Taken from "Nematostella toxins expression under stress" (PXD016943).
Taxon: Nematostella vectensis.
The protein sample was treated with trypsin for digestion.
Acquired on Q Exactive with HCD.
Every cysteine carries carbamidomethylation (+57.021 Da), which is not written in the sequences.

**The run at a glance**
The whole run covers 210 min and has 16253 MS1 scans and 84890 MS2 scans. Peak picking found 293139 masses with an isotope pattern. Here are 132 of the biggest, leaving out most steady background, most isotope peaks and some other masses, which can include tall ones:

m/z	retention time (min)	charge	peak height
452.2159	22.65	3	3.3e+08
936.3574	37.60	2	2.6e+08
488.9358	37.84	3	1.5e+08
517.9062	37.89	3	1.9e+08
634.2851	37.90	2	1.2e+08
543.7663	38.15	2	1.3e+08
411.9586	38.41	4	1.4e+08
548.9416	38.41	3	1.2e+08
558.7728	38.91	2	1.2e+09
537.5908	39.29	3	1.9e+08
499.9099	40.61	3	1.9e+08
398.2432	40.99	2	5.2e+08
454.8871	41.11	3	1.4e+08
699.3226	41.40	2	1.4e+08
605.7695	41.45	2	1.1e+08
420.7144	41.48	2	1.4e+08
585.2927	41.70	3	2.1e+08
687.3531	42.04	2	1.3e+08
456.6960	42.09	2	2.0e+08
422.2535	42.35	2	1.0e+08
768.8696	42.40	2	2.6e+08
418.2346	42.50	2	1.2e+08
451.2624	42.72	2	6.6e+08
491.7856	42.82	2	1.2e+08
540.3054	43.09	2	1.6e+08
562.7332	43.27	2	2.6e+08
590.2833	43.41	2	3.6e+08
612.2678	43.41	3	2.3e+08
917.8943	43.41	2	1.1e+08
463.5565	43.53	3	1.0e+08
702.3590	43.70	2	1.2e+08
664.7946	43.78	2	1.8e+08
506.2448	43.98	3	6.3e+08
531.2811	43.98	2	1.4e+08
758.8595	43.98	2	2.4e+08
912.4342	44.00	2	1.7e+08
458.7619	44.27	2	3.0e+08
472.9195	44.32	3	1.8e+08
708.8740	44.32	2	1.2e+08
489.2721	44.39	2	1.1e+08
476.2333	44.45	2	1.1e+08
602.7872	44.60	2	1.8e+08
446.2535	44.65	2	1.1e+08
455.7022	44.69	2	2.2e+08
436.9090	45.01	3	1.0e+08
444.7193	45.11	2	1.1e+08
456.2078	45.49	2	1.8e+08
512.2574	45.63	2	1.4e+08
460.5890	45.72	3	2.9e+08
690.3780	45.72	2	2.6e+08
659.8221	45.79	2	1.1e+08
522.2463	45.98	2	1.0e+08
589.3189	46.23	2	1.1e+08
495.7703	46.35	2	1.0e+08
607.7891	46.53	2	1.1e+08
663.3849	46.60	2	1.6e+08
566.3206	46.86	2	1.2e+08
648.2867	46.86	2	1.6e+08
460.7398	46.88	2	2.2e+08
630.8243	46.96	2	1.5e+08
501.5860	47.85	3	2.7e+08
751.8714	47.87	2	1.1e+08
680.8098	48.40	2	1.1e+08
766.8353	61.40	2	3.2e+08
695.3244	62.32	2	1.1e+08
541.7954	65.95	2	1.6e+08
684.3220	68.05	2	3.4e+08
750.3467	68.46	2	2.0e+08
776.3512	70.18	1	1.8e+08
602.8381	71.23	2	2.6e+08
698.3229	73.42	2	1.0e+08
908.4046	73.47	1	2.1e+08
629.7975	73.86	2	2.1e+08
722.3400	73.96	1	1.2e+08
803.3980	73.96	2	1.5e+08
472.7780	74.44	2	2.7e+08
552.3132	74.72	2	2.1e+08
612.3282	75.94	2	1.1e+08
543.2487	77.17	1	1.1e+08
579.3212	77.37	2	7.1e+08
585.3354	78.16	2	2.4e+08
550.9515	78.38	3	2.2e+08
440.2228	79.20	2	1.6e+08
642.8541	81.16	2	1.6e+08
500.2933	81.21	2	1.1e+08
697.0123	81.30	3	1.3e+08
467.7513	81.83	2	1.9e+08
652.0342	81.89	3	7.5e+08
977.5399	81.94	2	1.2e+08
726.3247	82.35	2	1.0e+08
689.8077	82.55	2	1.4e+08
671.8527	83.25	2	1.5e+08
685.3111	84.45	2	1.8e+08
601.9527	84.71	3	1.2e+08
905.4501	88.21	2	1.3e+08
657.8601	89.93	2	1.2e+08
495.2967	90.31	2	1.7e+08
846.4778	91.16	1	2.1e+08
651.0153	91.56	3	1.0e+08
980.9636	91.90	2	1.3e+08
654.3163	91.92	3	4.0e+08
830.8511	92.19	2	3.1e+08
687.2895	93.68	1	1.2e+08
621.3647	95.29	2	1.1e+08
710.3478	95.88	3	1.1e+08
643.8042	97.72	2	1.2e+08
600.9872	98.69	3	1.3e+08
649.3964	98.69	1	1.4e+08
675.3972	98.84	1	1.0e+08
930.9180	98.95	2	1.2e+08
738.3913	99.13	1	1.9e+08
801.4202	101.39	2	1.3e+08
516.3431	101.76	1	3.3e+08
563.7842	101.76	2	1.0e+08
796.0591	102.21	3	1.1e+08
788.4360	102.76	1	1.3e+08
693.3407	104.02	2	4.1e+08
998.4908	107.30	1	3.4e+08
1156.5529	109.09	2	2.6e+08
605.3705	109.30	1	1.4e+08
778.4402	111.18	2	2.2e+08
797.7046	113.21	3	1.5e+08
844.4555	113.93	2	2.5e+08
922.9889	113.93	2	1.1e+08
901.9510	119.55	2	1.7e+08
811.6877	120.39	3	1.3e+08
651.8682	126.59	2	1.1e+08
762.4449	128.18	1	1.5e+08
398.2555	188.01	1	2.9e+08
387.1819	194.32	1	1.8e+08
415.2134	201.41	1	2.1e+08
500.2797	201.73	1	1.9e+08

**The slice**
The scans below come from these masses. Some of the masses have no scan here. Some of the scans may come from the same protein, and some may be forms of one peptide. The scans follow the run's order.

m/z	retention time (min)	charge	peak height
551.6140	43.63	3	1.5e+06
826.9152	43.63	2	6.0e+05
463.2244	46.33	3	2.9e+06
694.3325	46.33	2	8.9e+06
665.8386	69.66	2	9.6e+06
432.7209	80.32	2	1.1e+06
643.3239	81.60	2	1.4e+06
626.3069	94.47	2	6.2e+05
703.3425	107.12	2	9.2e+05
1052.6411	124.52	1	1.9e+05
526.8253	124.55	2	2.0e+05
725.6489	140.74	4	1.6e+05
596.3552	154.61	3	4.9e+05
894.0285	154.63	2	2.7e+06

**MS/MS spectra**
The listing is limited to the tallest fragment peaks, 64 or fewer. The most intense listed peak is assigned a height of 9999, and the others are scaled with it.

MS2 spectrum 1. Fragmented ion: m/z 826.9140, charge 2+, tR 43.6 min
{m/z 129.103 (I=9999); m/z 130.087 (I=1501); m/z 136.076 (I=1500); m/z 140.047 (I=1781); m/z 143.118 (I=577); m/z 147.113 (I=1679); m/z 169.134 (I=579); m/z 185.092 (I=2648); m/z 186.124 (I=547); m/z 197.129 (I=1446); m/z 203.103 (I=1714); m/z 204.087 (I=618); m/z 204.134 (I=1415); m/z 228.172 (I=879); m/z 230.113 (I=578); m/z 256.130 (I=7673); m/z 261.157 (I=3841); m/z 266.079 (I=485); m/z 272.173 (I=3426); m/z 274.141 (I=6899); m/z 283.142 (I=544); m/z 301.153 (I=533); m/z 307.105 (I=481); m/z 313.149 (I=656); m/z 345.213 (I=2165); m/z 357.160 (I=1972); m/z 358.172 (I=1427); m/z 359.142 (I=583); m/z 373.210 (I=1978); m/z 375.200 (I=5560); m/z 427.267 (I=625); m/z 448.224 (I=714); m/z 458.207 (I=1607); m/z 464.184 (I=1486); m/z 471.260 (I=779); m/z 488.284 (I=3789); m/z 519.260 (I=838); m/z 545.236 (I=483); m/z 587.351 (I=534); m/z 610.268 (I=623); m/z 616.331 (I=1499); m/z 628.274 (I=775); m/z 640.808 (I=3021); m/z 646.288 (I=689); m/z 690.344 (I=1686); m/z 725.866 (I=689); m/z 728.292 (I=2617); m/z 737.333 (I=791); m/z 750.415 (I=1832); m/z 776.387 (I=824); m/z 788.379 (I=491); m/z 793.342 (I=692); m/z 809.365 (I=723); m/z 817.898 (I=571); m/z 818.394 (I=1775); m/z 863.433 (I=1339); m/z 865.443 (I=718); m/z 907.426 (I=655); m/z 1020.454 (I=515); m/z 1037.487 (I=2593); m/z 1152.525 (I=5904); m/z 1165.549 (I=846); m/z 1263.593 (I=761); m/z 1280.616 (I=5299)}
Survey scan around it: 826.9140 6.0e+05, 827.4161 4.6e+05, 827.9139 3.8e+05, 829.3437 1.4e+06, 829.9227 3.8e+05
Likeliest peptide: TTAVKDGDDYVINGGK
How sure: 0.99
Not ruled out: n/a
Source protein: Acyl-CoA dehydrogenase 6 (NEMVEDRAFT_v1g247336, A7STN4)
Ions assigned: 129.103: y1-H2O, 130.087: y1-NH3, 136.076: immonium Y, 147.113: y1, 185.092: b2-H2O, 186.124: y2-H2O, 203.103: b2, 204.134: y2, 228.172: internal VK, 256.130: b3-H2O, 261.157: y3, 274.141: b3, 301.153: internal KDG, 345.213: a4, 358.172: y4-NH3, 373.210: b4, 375.200: y4, 471.260: y5-NH3, 488.284: y5, 587.351: y6, 616.331: b6, 640.808: y12 2+, 690.344: y13 2+, 725.866: y14 2+, 750.415: y7, 776.387: y15 2+, 788.379: b8, 817.898: precursor-H2O 2+, 818.394: precursor-NH3 2+, 865.443: y8, 1020.454: y10-NH3, 1037.487: y10, 1152.525: y11, 1165.549: b11, 1263.593: y12-NH3, 1280.616: y12

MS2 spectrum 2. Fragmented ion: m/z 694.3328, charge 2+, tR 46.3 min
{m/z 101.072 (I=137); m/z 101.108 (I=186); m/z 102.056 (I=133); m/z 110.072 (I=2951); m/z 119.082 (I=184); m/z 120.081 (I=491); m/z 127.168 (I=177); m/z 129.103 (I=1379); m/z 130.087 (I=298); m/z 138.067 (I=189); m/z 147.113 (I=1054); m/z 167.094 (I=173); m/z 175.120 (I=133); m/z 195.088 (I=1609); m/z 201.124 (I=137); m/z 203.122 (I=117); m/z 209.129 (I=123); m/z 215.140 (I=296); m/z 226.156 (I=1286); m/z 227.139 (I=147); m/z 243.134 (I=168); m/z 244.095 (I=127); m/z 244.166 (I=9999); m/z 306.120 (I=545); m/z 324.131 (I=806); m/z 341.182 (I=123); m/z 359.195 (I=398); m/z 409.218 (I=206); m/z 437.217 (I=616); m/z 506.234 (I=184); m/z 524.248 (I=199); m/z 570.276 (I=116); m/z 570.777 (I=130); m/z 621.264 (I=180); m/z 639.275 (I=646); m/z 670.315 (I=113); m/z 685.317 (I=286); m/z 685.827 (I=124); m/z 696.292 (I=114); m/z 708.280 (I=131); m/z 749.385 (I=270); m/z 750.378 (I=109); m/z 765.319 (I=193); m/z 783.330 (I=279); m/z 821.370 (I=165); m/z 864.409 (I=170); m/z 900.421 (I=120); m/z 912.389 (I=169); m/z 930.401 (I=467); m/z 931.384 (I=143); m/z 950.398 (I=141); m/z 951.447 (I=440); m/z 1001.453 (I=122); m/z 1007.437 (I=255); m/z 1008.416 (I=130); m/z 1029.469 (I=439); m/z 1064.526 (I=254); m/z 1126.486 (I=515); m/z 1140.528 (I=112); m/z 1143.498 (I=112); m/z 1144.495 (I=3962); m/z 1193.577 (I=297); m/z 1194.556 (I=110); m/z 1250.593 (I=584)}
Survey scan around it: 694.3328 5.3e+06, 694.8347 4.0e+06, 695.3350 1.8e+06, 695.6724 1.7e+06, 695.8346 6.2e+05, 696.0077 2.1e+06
Likeliest peptide: HGELSDGSFVDPK
How sure: 0.75
Not ruled out: n/a
Ions assigned: 101.108: immonium K, 102.056: immonium E, 110.072: immonium H, 120.081: immonium F, 129.103: y1-H2O, 130.087: y1-NH3, 147.113: y1, 167.094: a2, 195.088: b2, 201.124: internal LS, 215.140: internal EL-CO, 226.156: y2-H2O, 227.139: y2-NH3, 243.134: internal EL, 244.166: y2, 306.120: b3-H2O, 324.131: b3, 341.182: y3-H2O, 359.195: y3, 409.218: a4, 437.217: b4, 506.234: b5-H2O, 524.248: b5, 639.275: b6, 696.292: b7, 749.385: y7, 765.319: b8-H2O, 783.330: b8, 864.409: y8, 912.389: b9-H2O, 930.401: b9, 951.447: y9, 1029.469: b10, 1064.526: y10, 1126.486: b11-H2O, 1144.495: b11, 1193.577: y11, 1250.593: y12

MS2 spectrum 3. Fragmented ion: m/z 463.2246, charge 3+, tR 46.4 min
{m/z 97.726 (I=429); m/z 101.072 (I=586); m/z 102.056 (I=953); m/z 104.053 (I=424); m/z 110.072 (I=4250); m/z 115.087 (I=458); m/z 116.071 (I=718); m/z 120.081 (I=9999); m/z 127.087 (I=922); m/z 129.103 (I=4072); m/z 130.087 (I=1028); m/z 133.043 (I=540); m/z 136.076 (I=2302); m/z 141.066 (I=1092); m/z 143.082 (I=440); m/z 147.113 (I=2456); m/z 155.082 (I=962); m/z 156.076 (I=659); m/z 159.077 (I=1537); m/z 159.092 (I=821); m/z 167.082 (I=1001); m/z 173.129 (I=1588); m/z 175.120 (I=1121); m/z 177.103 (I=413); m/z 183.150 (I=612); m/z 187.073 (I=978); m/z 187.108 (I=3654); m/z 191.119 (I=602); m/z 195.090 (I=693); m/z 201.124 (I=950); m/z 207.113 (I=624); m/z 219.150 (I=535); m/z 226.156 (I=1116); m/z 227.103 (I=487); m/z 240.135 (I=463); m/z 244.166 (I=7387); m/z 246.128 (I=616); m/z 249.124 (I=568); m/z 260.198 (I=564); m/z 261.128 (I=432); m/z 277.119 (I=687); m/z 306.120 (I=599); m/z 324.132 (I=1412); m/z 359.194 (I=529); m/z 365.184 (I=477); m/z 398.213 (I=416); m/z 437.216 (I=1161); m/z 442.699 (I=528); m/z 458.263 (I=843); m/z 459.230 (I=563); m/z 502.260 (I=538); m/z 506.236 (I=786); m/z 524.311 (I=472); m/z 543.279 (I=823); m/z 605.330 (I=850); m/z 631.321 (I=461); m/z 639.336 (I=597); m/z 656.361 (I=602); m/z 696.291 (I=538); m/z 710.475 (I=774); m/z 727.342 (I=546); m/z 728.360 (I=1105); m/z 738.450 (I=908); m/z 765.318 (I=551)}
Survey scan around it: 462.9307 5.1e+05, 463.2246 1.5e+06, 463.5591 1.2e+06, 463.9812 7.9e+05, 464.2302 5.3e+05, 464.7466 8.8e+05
Likeliest peptide: HGELSDGSFVDPK
How sure: 0.75
Not ruled out: n/a
Ions assigned: 102.056: immonium E, 110.072: immonium H, 120.081: immonium F, 129.103: y1-H2O, 130.087: y1-NH3, 147.113: y1, 159.077: internal GE-CO, 173.129: internal LS-CO, 187.073: internal GE, 195.090: b2, 201.124: internal LS, 226.156: y2-H2O, 244.166: y2, 306.120: b3-H2O, 324.132: b3, 359.194: y3, 437.216: b4, 458.263: y4, 506.236: b5-H2O, 605.330: y5, 696.291: b7, 765.318: b8-H2O

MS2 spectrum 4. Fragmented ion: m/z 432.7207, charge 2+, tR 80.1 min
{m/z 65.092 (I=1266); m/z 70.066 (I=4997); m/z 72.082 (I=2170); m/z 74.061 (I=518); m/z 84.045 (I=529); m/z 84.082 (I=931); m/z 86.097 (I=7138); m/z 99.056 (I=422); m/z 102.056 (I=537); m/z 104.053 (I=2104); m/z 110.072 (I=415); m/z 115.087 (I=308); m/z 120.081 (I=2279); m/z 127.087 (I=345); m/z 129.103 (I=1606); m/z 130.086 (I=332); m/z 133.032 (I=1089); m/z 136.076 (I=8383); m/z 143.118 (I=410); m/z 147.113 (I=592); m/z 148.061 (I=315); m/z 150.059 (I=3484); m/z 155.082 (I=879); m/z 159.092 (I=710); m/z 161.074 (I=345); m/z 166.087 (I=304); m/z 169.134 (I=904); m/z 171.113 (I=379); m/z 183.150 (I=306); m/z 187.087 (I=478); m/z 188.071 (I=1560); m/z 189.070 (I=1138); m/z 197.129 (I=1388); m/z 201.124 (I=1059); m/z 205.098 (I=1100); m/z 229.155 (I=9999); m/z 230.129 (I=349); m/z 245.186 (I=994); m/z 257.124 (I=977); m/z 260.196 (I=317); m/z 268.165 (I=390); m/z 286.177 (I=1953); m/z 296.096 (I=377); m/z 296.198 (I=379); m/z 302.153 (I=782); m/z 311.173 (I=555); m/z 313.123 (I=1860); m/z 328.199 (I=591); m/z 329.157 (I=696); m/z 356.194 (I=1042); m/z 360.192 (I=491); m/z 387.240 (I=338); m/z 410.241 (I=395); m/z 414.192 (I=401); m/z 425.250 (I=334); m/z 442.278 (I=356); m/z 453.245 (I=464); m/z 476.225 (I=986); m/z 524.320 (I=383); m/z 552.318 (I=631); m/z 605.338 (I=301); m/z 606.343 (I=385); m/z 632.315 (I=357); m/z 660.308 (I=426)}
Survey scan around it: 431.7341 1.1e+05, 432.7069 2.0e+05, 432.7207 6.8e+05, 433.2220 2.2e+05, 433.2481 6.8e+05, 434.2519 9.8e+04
Likeliest peptide: VGAGAPVYM
How sure: 0.55
Not ruled out: n/a
Source protein: Histone H2A (NEMVEDRAFT_v1g150398, A7T8N1), if the peptide is right
Ions assigned: 70.066: immonium P, 72.082: immonium V, 104.053: immonium M, 129.103: a2, 136.076: immonium Y, 150.059: y1, 257.124: internal GAGA, 268.165: internal APV, 313.123: y2, 328.199: a5, 356.194: b5, 360.192: internal PVY, 425.250: a6, 453.245: b6, 524.320: a7, 552.318: b7

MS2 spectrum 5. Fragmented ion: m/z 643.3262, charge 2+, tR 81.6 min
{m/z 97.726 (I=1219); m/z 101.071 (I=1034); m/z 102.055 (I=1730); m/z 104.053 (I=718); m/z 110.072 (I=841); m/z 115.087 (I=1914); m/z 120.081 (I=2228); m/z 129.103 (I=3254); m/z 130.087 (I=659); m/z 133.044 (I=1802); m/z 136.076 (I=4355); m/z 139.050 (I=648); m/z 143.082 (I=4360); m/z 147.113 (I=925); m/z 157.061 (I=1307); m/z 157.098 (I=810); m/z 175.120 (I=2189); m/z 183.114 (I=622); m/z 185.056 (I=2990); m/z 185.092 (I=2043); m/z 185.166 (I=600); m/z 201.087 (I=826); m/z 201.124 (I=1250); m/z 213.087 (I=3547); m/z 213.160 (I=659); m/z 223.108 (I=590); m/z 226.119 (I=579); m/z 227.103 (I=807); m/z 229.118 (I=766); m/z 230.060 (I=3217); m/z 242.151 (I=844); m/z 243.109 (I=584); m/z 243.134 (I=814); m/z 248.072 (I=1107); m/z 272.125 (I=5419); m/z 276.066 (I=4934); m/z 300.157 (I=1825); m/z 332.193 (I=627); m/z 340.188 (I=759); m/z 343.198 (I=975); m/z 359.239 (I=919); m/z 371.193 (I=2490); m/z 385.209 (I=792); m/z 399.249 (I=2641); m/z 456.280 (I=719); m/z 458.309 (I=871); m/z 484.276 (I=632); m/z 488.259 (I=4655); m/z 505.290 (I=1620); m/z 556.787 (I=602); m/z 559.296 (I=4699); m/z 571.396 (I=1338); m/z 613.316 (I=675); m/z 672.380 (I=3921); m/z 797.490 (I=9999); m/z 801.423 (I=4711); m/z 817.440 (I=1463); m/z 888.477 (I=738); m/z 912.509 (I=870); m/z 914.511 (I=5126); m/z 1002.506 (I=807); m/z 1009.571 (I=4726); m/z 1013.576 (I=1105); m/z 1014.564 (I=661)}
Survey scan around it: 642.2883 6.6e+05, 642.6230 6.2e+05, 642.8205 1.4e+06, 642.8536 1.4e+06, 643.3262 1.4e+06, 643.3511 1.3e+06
Likeliest peptide: CDPDPELVAIR via the M+1 peak
How sure: 0.99
Not ruled out: n/a
Source protein: Uncharacterized protein (NEMVEDRAFT_v1g246737, A7SQB5)
Ions assigned: 102.055: immonium E, 133.044: a1, 175.120: y1, 248.072: a2, 276.066: b2, 340.188: internal PEL, 359.239: y3, 399.249: y7 2+, 458.309: y4, 505.290: y9 2+, 571.396: y5, 797.490: y7, 912.509: y8, 1009.571: y9

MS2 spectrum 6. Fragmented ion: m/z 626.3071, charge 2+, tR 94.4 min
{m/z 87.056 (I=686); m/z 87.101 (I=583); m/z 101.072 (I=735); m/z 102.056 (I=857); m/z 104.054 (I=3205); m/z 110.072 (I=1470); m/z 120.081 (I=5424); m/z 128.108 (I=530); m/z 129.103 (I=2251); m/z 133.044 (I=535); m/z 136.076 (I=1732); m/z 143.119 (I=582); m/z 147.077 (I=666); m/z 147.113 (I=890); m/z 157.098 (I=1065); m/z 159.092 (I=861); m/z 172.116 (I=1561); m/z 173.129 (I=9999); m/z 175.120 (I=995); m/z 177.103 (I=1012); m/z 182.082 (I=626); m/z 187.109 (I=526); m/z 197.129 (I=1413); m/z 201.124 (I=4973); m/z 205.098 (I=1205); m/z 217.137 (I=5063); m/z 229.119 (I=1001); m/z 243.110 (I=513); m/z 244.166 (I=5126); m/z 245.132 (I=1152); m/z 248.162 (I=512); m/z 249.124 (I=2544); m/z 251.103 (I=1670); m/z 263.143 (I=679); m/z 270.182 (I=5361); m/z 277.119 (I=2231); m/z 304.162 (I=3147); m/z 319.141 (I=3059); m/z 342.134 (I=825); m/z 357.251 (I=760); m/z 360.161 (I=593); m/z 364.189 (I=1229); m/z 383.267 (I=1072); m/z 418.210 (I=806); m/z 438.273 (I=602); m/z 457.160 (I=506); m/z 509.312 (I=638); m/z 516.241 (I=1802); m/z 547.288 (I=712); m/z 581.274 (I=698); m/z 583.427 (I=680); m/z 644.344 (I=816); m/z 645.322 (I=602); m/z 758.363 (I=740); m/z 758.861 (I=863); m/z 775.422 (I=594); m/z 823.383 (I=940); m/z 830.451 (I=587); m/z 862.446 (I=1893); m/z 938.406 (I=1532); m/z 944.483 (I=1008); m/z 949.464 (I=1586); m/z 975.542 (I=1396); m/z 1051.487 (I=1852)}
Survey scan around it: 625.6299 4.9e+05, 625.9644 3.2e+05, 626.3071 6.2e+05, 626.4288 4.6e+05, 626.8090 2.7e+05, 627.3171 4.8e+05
Likeliest peptide: SILDNQYVHY
How sure: 0.99
Not ruled out: n/a
Source protein: Acyl-CoA dehydrogenase 6 (NEMVEDRAFT_v1g247336, A7STN4)
Ions assigned: 87.056: immonium N, 101.072: immonium Q, 110.072: immonium H, 136.076: immonium Y, 173.129: a2, 182.082: y1, 201.124: b2, 319.141: y2, 418.210: y3, 581.274: y4, 823.383: y6, 938.406: y7, 1051.487: y8

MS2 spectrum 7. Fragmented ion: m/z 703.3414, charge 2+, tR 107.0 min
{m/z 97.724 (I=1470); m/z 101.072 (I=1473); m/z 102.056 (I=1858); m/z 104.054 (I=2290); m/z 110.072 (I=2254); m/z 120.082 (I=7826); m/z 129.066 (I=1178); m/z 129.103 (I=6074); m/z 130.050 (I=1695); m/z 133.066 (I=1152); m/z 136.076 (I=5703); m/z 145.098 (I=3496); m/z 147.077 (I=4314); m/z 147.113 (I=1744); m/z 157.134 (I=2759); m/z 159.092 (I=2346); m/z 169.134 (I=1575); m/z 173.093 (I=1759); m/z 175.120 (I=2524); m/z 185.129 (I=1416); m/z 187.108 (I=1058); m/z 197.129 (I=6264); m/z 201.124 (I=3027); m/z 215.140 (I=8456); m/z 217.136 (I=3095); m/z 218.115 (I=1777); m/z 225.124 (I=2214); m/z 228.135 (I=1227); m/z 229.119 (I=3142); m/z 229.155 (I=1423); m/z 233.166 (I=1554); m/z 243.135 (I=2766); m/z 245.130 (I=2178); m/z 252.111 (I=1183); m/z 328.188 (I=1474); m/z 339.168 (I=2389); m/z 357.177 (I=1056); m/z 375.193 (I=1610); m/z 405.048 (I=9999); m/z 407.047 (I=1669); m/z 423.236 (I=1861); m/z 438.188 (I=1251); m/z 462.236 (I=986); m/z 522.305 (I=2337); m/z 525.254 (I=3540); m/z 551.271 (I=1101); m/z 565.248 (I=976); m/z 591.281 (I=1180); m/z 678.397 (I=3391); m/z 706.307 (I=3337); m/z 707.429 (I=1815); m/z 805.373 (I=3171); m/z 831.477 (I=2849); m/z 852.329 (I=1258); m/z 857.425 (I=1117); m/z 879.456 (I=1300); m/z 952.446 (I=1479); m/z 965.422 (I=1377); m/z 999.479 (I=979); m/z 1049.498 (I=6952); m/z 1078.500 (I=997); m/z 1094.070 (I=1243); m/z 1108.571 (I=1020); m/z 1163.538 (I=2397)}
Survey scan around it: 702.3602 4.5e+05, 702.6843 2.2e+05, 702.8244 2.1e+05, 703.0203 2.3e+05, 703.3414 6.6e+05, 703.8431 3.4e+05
Likeliest peptide: EINPFVDEWEK
How sure: 0.99
Not ruled out: n/a
Source protein: Acyl-CoA dehydrogenase 6 (NEMVEDRAFT_v1g247336, A7STN4)
Ions assigned: 102.056: a1, 120.082: immonium F, 129.103: y1-H2O, 147.113: y1, 159.092: immonium W, 215.140: a2, 225.124: b2-H2O, 243.135: b2, 339.168: b3-H2O, 357.177: b3, 462.236: y3, 525.254: y8 2+, 591.281: y4, 706.307: y5, 805.373: y6, 952.446: y7, 1049.498: y8, 1163.538: y9

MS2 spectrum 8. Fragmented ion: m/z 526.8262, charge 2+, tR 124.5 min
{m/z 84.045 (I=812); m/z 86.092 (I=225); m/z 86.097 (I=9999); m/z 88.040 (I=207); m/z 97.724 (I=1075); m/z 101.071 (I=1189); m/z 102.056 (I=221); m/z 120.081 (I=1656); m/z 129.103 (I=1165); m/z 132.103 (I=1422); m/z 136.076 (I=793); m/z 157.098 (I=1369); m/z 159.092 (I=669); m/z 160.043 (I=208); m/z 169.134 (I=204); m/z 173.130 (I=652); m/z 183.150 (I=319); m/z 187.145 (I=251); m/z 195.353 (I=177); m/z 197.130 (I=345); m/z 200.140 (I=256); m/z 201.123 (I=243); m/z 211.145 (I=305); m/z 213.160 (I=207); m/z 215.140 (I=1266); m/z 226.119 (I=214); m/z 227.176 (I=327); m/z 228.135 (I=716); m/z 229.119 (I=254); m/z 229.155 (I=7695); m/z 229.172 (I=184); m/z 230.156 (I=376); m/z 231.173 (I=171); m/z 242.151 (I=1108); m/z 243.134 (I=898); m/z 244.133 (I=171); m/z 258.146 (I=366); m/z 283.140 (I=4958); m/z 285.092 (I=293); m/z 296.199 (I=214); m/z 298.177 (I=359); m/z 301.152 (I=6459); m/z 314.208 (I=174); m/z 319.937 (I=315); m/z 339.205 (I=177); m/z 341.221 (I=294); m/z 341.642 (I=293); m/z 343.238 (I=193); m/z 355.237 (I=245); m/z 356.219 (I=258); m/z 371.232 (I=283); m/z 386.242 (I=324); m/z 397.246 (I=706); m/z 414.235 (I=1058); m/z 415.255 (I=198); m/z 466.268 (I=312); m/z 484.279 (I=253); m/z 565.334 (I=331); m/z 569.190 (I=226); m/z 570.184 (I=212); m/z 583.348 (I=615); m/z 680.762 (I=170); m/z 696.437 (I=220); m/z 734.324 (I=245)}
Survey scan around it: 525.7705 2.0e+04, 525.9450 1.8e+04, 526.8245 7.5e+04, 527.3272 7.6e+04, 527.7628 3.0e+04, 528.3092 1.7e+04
Likeliest peptide: ELIQVIQPL
How sure: 0.99
Not ruled out: n/a
Source protein: Tryptophan--tRNA ligase, cytoplasmic (NEMVEDRAFT_v1g217048, A7ST23)
Ions assigned: 84.045: immonium E-H2O, 86.097: immonium L/I, 101.071: immonium Q, 102.056: a1, 132.103: y1, 200.140: internal QV-CO, 211.145: y2-H2O, 213.160: internal VI, 215.140: a2, 226.119: internal QP, 227.176: internal LI, 228.135: internal QV, 229.155: y2, 242.151: internal IQ, 243.134: b2, 339.205: y3-H2O, 341.221: internal IQV, 355.237: internal LIQ, 356.219: b3, 466.268: b4-H2O, 484.279: b4, 565.334: b5-H2O, 583.348: b5, 696.437: b6

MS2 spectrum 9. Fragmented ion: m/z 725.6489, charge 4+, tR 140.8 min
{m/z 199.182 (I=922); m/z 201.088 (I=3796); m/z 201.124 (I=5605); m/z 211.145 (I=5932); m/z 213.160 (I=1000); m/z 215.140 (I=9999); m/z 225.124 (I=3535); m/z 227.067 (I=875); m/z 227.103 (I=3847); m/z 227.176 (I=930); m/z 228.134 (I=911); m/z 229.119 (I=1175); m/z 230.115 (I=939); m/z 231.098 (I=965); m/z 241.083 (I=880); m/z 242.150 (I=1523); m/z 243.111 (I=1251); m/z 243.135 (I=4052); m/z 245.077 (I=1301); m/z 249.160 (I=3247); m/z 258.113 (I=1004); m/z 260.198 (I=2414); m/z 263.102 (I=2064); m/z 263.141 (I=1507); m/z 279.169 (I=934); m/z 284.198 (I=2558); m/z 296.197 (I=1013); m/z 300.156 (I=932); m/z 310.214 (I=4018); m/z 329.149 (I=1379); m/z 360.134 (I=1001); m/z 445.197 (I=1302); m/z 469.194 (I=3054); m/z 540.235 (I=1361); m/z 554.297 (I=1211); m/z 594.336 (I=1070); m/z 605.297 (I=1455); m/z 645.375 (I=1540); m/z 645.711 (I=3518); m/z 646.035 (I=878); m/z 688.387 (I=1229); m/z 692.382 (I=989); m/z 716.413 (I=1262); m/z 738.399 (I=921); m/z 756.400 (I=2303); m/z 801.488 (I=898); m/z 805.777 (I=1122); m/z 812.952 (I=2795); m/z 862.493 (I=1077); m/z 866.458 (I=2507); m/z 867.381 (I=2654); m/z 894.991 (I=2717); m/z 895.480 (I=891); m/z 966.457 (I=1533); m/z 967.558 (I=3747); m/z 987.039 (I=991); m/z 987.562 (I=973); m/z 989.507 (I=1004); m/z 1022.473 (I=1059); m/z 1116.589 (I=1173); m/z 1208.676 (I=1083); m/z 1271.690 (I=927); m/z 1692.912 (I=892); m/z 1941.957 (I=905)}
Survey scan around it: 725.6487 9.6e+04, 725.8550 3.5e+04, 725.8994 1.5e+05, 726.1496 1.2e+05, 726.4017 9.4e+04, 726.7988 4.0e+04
Likeliest peptide: YLQEAFDVPLVIQLTDDEKFFLKK
How sure: 0.90
Not ruled out: n/a
Source protein: Tryptophan--tRNA ligase, cytoplasmic (NEMVEDRAFT_v1g217048, A7ST23)
Ions assigned: 249.160: a2, 605.297: b5, 645.375: y16 3+, 645.711: y16 3+ iso1, 692.382: y11 2+, 756.400: y12 2+, 812.952: y13 2+, 862.493: y14 2+, 867.381: b7, 966.457: b8, 967.558: y16 2+

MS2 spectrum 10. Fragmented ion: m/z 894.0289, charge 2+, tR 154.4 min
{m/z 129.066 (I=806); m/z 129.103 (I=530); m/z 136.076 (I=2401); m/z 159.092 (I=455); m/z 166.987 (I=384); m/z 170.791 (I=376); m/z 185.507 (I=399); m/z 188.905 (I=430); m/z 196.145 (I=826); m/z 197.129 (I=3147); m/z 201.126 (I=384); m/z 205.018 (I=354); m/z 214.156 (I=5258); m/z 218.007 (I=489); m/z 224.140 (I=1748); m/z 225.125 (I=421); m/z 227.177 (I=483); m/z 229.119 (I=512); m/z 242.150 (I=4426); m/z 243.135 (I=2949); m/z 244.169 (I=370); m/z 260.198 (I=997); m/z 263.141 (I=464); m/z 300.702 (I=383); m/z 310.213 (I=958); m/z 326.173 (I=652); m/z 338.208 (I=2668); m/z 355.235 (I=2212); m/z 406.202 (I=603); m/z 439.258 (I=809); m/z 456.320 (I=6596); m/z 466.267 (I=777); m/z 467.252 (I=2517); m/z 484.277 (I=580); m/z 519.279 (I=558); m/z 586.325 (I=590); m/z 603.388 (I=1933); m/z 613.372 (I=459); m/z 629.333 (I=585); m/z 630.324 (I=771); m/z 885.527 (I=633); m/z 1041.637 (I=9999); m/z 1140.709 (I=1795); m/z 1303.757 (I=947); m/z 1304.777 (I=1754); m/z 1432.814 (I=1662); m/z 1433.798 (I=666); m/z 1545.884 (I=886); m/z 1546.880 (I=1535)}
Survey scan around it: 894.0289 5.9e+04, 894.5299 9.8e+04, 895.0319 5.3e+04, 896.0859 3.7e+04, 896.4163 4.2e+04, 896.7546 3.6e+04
Likeliest peptide: QLLEYVPDLLFPVLK
How sure: 0.99
Not ruled out: n/a
Source protein: Uncharacterized protein (NEMVEDRAFT_v1g246737, A7SQB5)
Ions assigned: 129.103: y1-H2O, 136.076: immonium Y, 197.129: internal VP, 201.126: internal DL-CO, 214.156: a2, 224.140: b2-H2O, 225.125: b2-NH3, 227.177: internal LL, 229.119: internal DL, 242.150: b2, 243.135: internal LE, 260.198: y2, 263.141: internal YV, 310.213: internal PVL, 326.173: internal PDL, 338.208: b3-NH3, 355.235: b3, 439.258: internal PDLL, 456.320: y4, 466.267: b4-H2O, 467.252: b4-NH3, 484.277: b4, 519.279: internal LLEY, 586.325: internal PDLLF, 603.388: y5, 629.333: b5-H2O, 1041.637: y9, 1140.709: y10, 1303.757: y11, 1432.814: y12, 1545.884: y13, 1546.880: y13 iso1

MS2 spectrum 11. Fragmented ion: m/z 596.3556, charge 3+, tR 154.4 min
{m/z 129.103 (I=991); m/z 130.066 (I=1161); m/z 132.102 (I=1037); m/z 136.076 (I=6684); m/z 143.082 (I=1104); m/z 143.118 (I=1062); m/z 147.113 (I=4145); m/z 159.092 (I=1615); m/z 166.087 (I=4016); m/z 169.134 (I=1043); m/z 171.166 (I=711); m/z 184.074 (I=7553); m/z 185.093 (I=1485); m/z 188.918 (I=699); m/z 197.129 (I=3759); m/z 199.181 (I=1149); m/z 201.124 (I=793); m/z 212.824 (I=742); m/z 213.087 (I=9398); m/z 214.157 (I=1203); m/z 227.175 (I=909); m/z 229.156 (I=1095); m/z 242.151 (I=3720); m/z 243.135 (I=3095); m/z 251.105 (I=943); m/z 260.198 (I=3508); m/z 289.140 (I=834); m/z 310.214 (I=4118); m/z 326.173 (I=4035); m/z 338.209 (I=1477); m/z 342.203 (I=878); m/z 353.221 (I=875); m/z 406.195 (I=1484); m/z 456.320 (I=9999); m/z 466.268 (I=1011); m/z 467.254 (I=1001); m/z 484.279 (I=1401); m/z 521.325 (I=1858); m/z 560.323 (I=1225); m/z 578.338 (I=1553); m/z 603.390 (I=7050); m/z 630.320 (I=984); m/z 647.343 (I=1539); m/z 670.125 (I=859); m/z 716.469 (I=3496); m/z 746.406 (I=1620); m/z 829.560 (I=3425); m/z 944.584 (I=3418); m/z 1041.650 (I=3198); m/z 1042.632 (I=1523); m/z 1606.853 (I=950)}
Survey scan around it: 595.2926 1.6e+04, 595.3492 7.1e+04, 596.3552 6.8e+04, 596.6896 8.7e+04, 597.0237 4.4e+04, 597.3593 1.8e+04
Same neutral mass as scan 10, in a different charge state and at about the same time. The peaks in common include that scan's b2, b4, y2, y4, y5 and y9.
Likeliest peptide: QLLEYVPDLLFPVLK
How sure: 0.99
Not ruled out: n/a
Source protein: Uncharacterized protein (NEMVEDRAFT_v1g246737, A7SQB5)
Ions assigned: 129.103: y1-H2O, 136.076: immonium Y, 147.113: y1, 169.134: internal VP-CO, 185.093: internal PD-CO, 197.129: internal VP, 199.181: internal LL-CO, 213.087: internal PD, 214.157: a2, 227.175: internal LL, 242.151: b2, 243.135: internal LE, 260.198: y2, 310.214: internal PVL, 326.173: internal PDL, 338.209: b3-NH3, 342.203: internal DLL, 456.320: y4, 466.268: b4-H2O, 467.254: b4-NH3, 484.279: b4, 521.325: y9 2+, 603.390: y5, 630.320: b5-NH3, 647.343: b5, 716.469: y6, 746.406: b6, 829.560: y7, 944.584: y8, 1041.650: y9

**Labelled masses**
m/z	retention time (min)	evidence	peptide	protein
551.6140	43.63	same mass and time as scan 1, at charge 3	TTAVKDGDDYVINGGK	Acyl-CoA dehydrogenase 6 (A7STN4)
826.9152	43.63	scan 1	TTAVKDGDDYVINGGK	Acyl-CoA dehydrogenase 6 (A7STN4)
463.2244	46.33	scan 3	HGELSDGSFVDPK (uncertain)	-
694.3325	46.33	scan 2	HGELSDGSFVDPK (uncertain)	-
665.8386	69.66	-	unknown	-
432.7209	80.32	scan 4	VGAGAPVYM (uncertain)	Histone H2A (A7T8N1), if the peptide is right
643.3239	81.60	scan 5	CDPDPELVAIR via the M+1 peak	Uncharacterized protein (A7SQB5)
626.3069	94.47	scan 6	SILDNQYVHY	Acyl-CoA dehydrogenase 6 (A7STN4)
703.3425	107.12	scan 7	EINPFVDEWEK	Acyl-CoA dehydrogenase 6 (A7STN4)
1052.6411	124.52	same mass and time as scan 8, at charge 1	ELIQVIQPL	Tryptophan--tRNA ligase, cytoplasmic (A7ST23)
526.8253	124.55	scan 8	ELIQVIQPL	Tryptophan--tRNA ligase, cytoplasmic (A7ST23)
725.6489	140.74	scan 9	YLQEAFDVPLVIQLTDDEKFFLKK	Tryptophan--tRNA ligase, cytoplasmic (A7ST23)
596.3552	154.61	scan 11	QLLEYVPDLLFPVLK	Uncharacterized protein (A7SQB5)
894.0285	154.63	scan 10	QLLEYVPDLLFPVLK	Uncharacterized protein (A7SQB5)

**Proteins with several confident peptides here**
- Scans 1, 6 and 7: 3 peptides of Acyl-CoA dehydrogenase 6 (NEMVEDRAFT_v1g247336, A7STN4). These scans cover residues 65-75, 183-198 and 318-327 of its 431 residues.
- Scans 5, 10 and 11: 2 peptides of Uncharacterized protein (NEMVEDRAFT_v1g246737, A7SQB5). These scans cover residues 36-46 and 59-73 of its 122 residues.
- Scans 8 and 9: 2 peptides of Tryptophan--tRNA ligase, cytoplasmic (NEMVEDRAFT_v1g217048, A7ST23). These scans cover residues 106-129 and 358-366 of its 399 residues.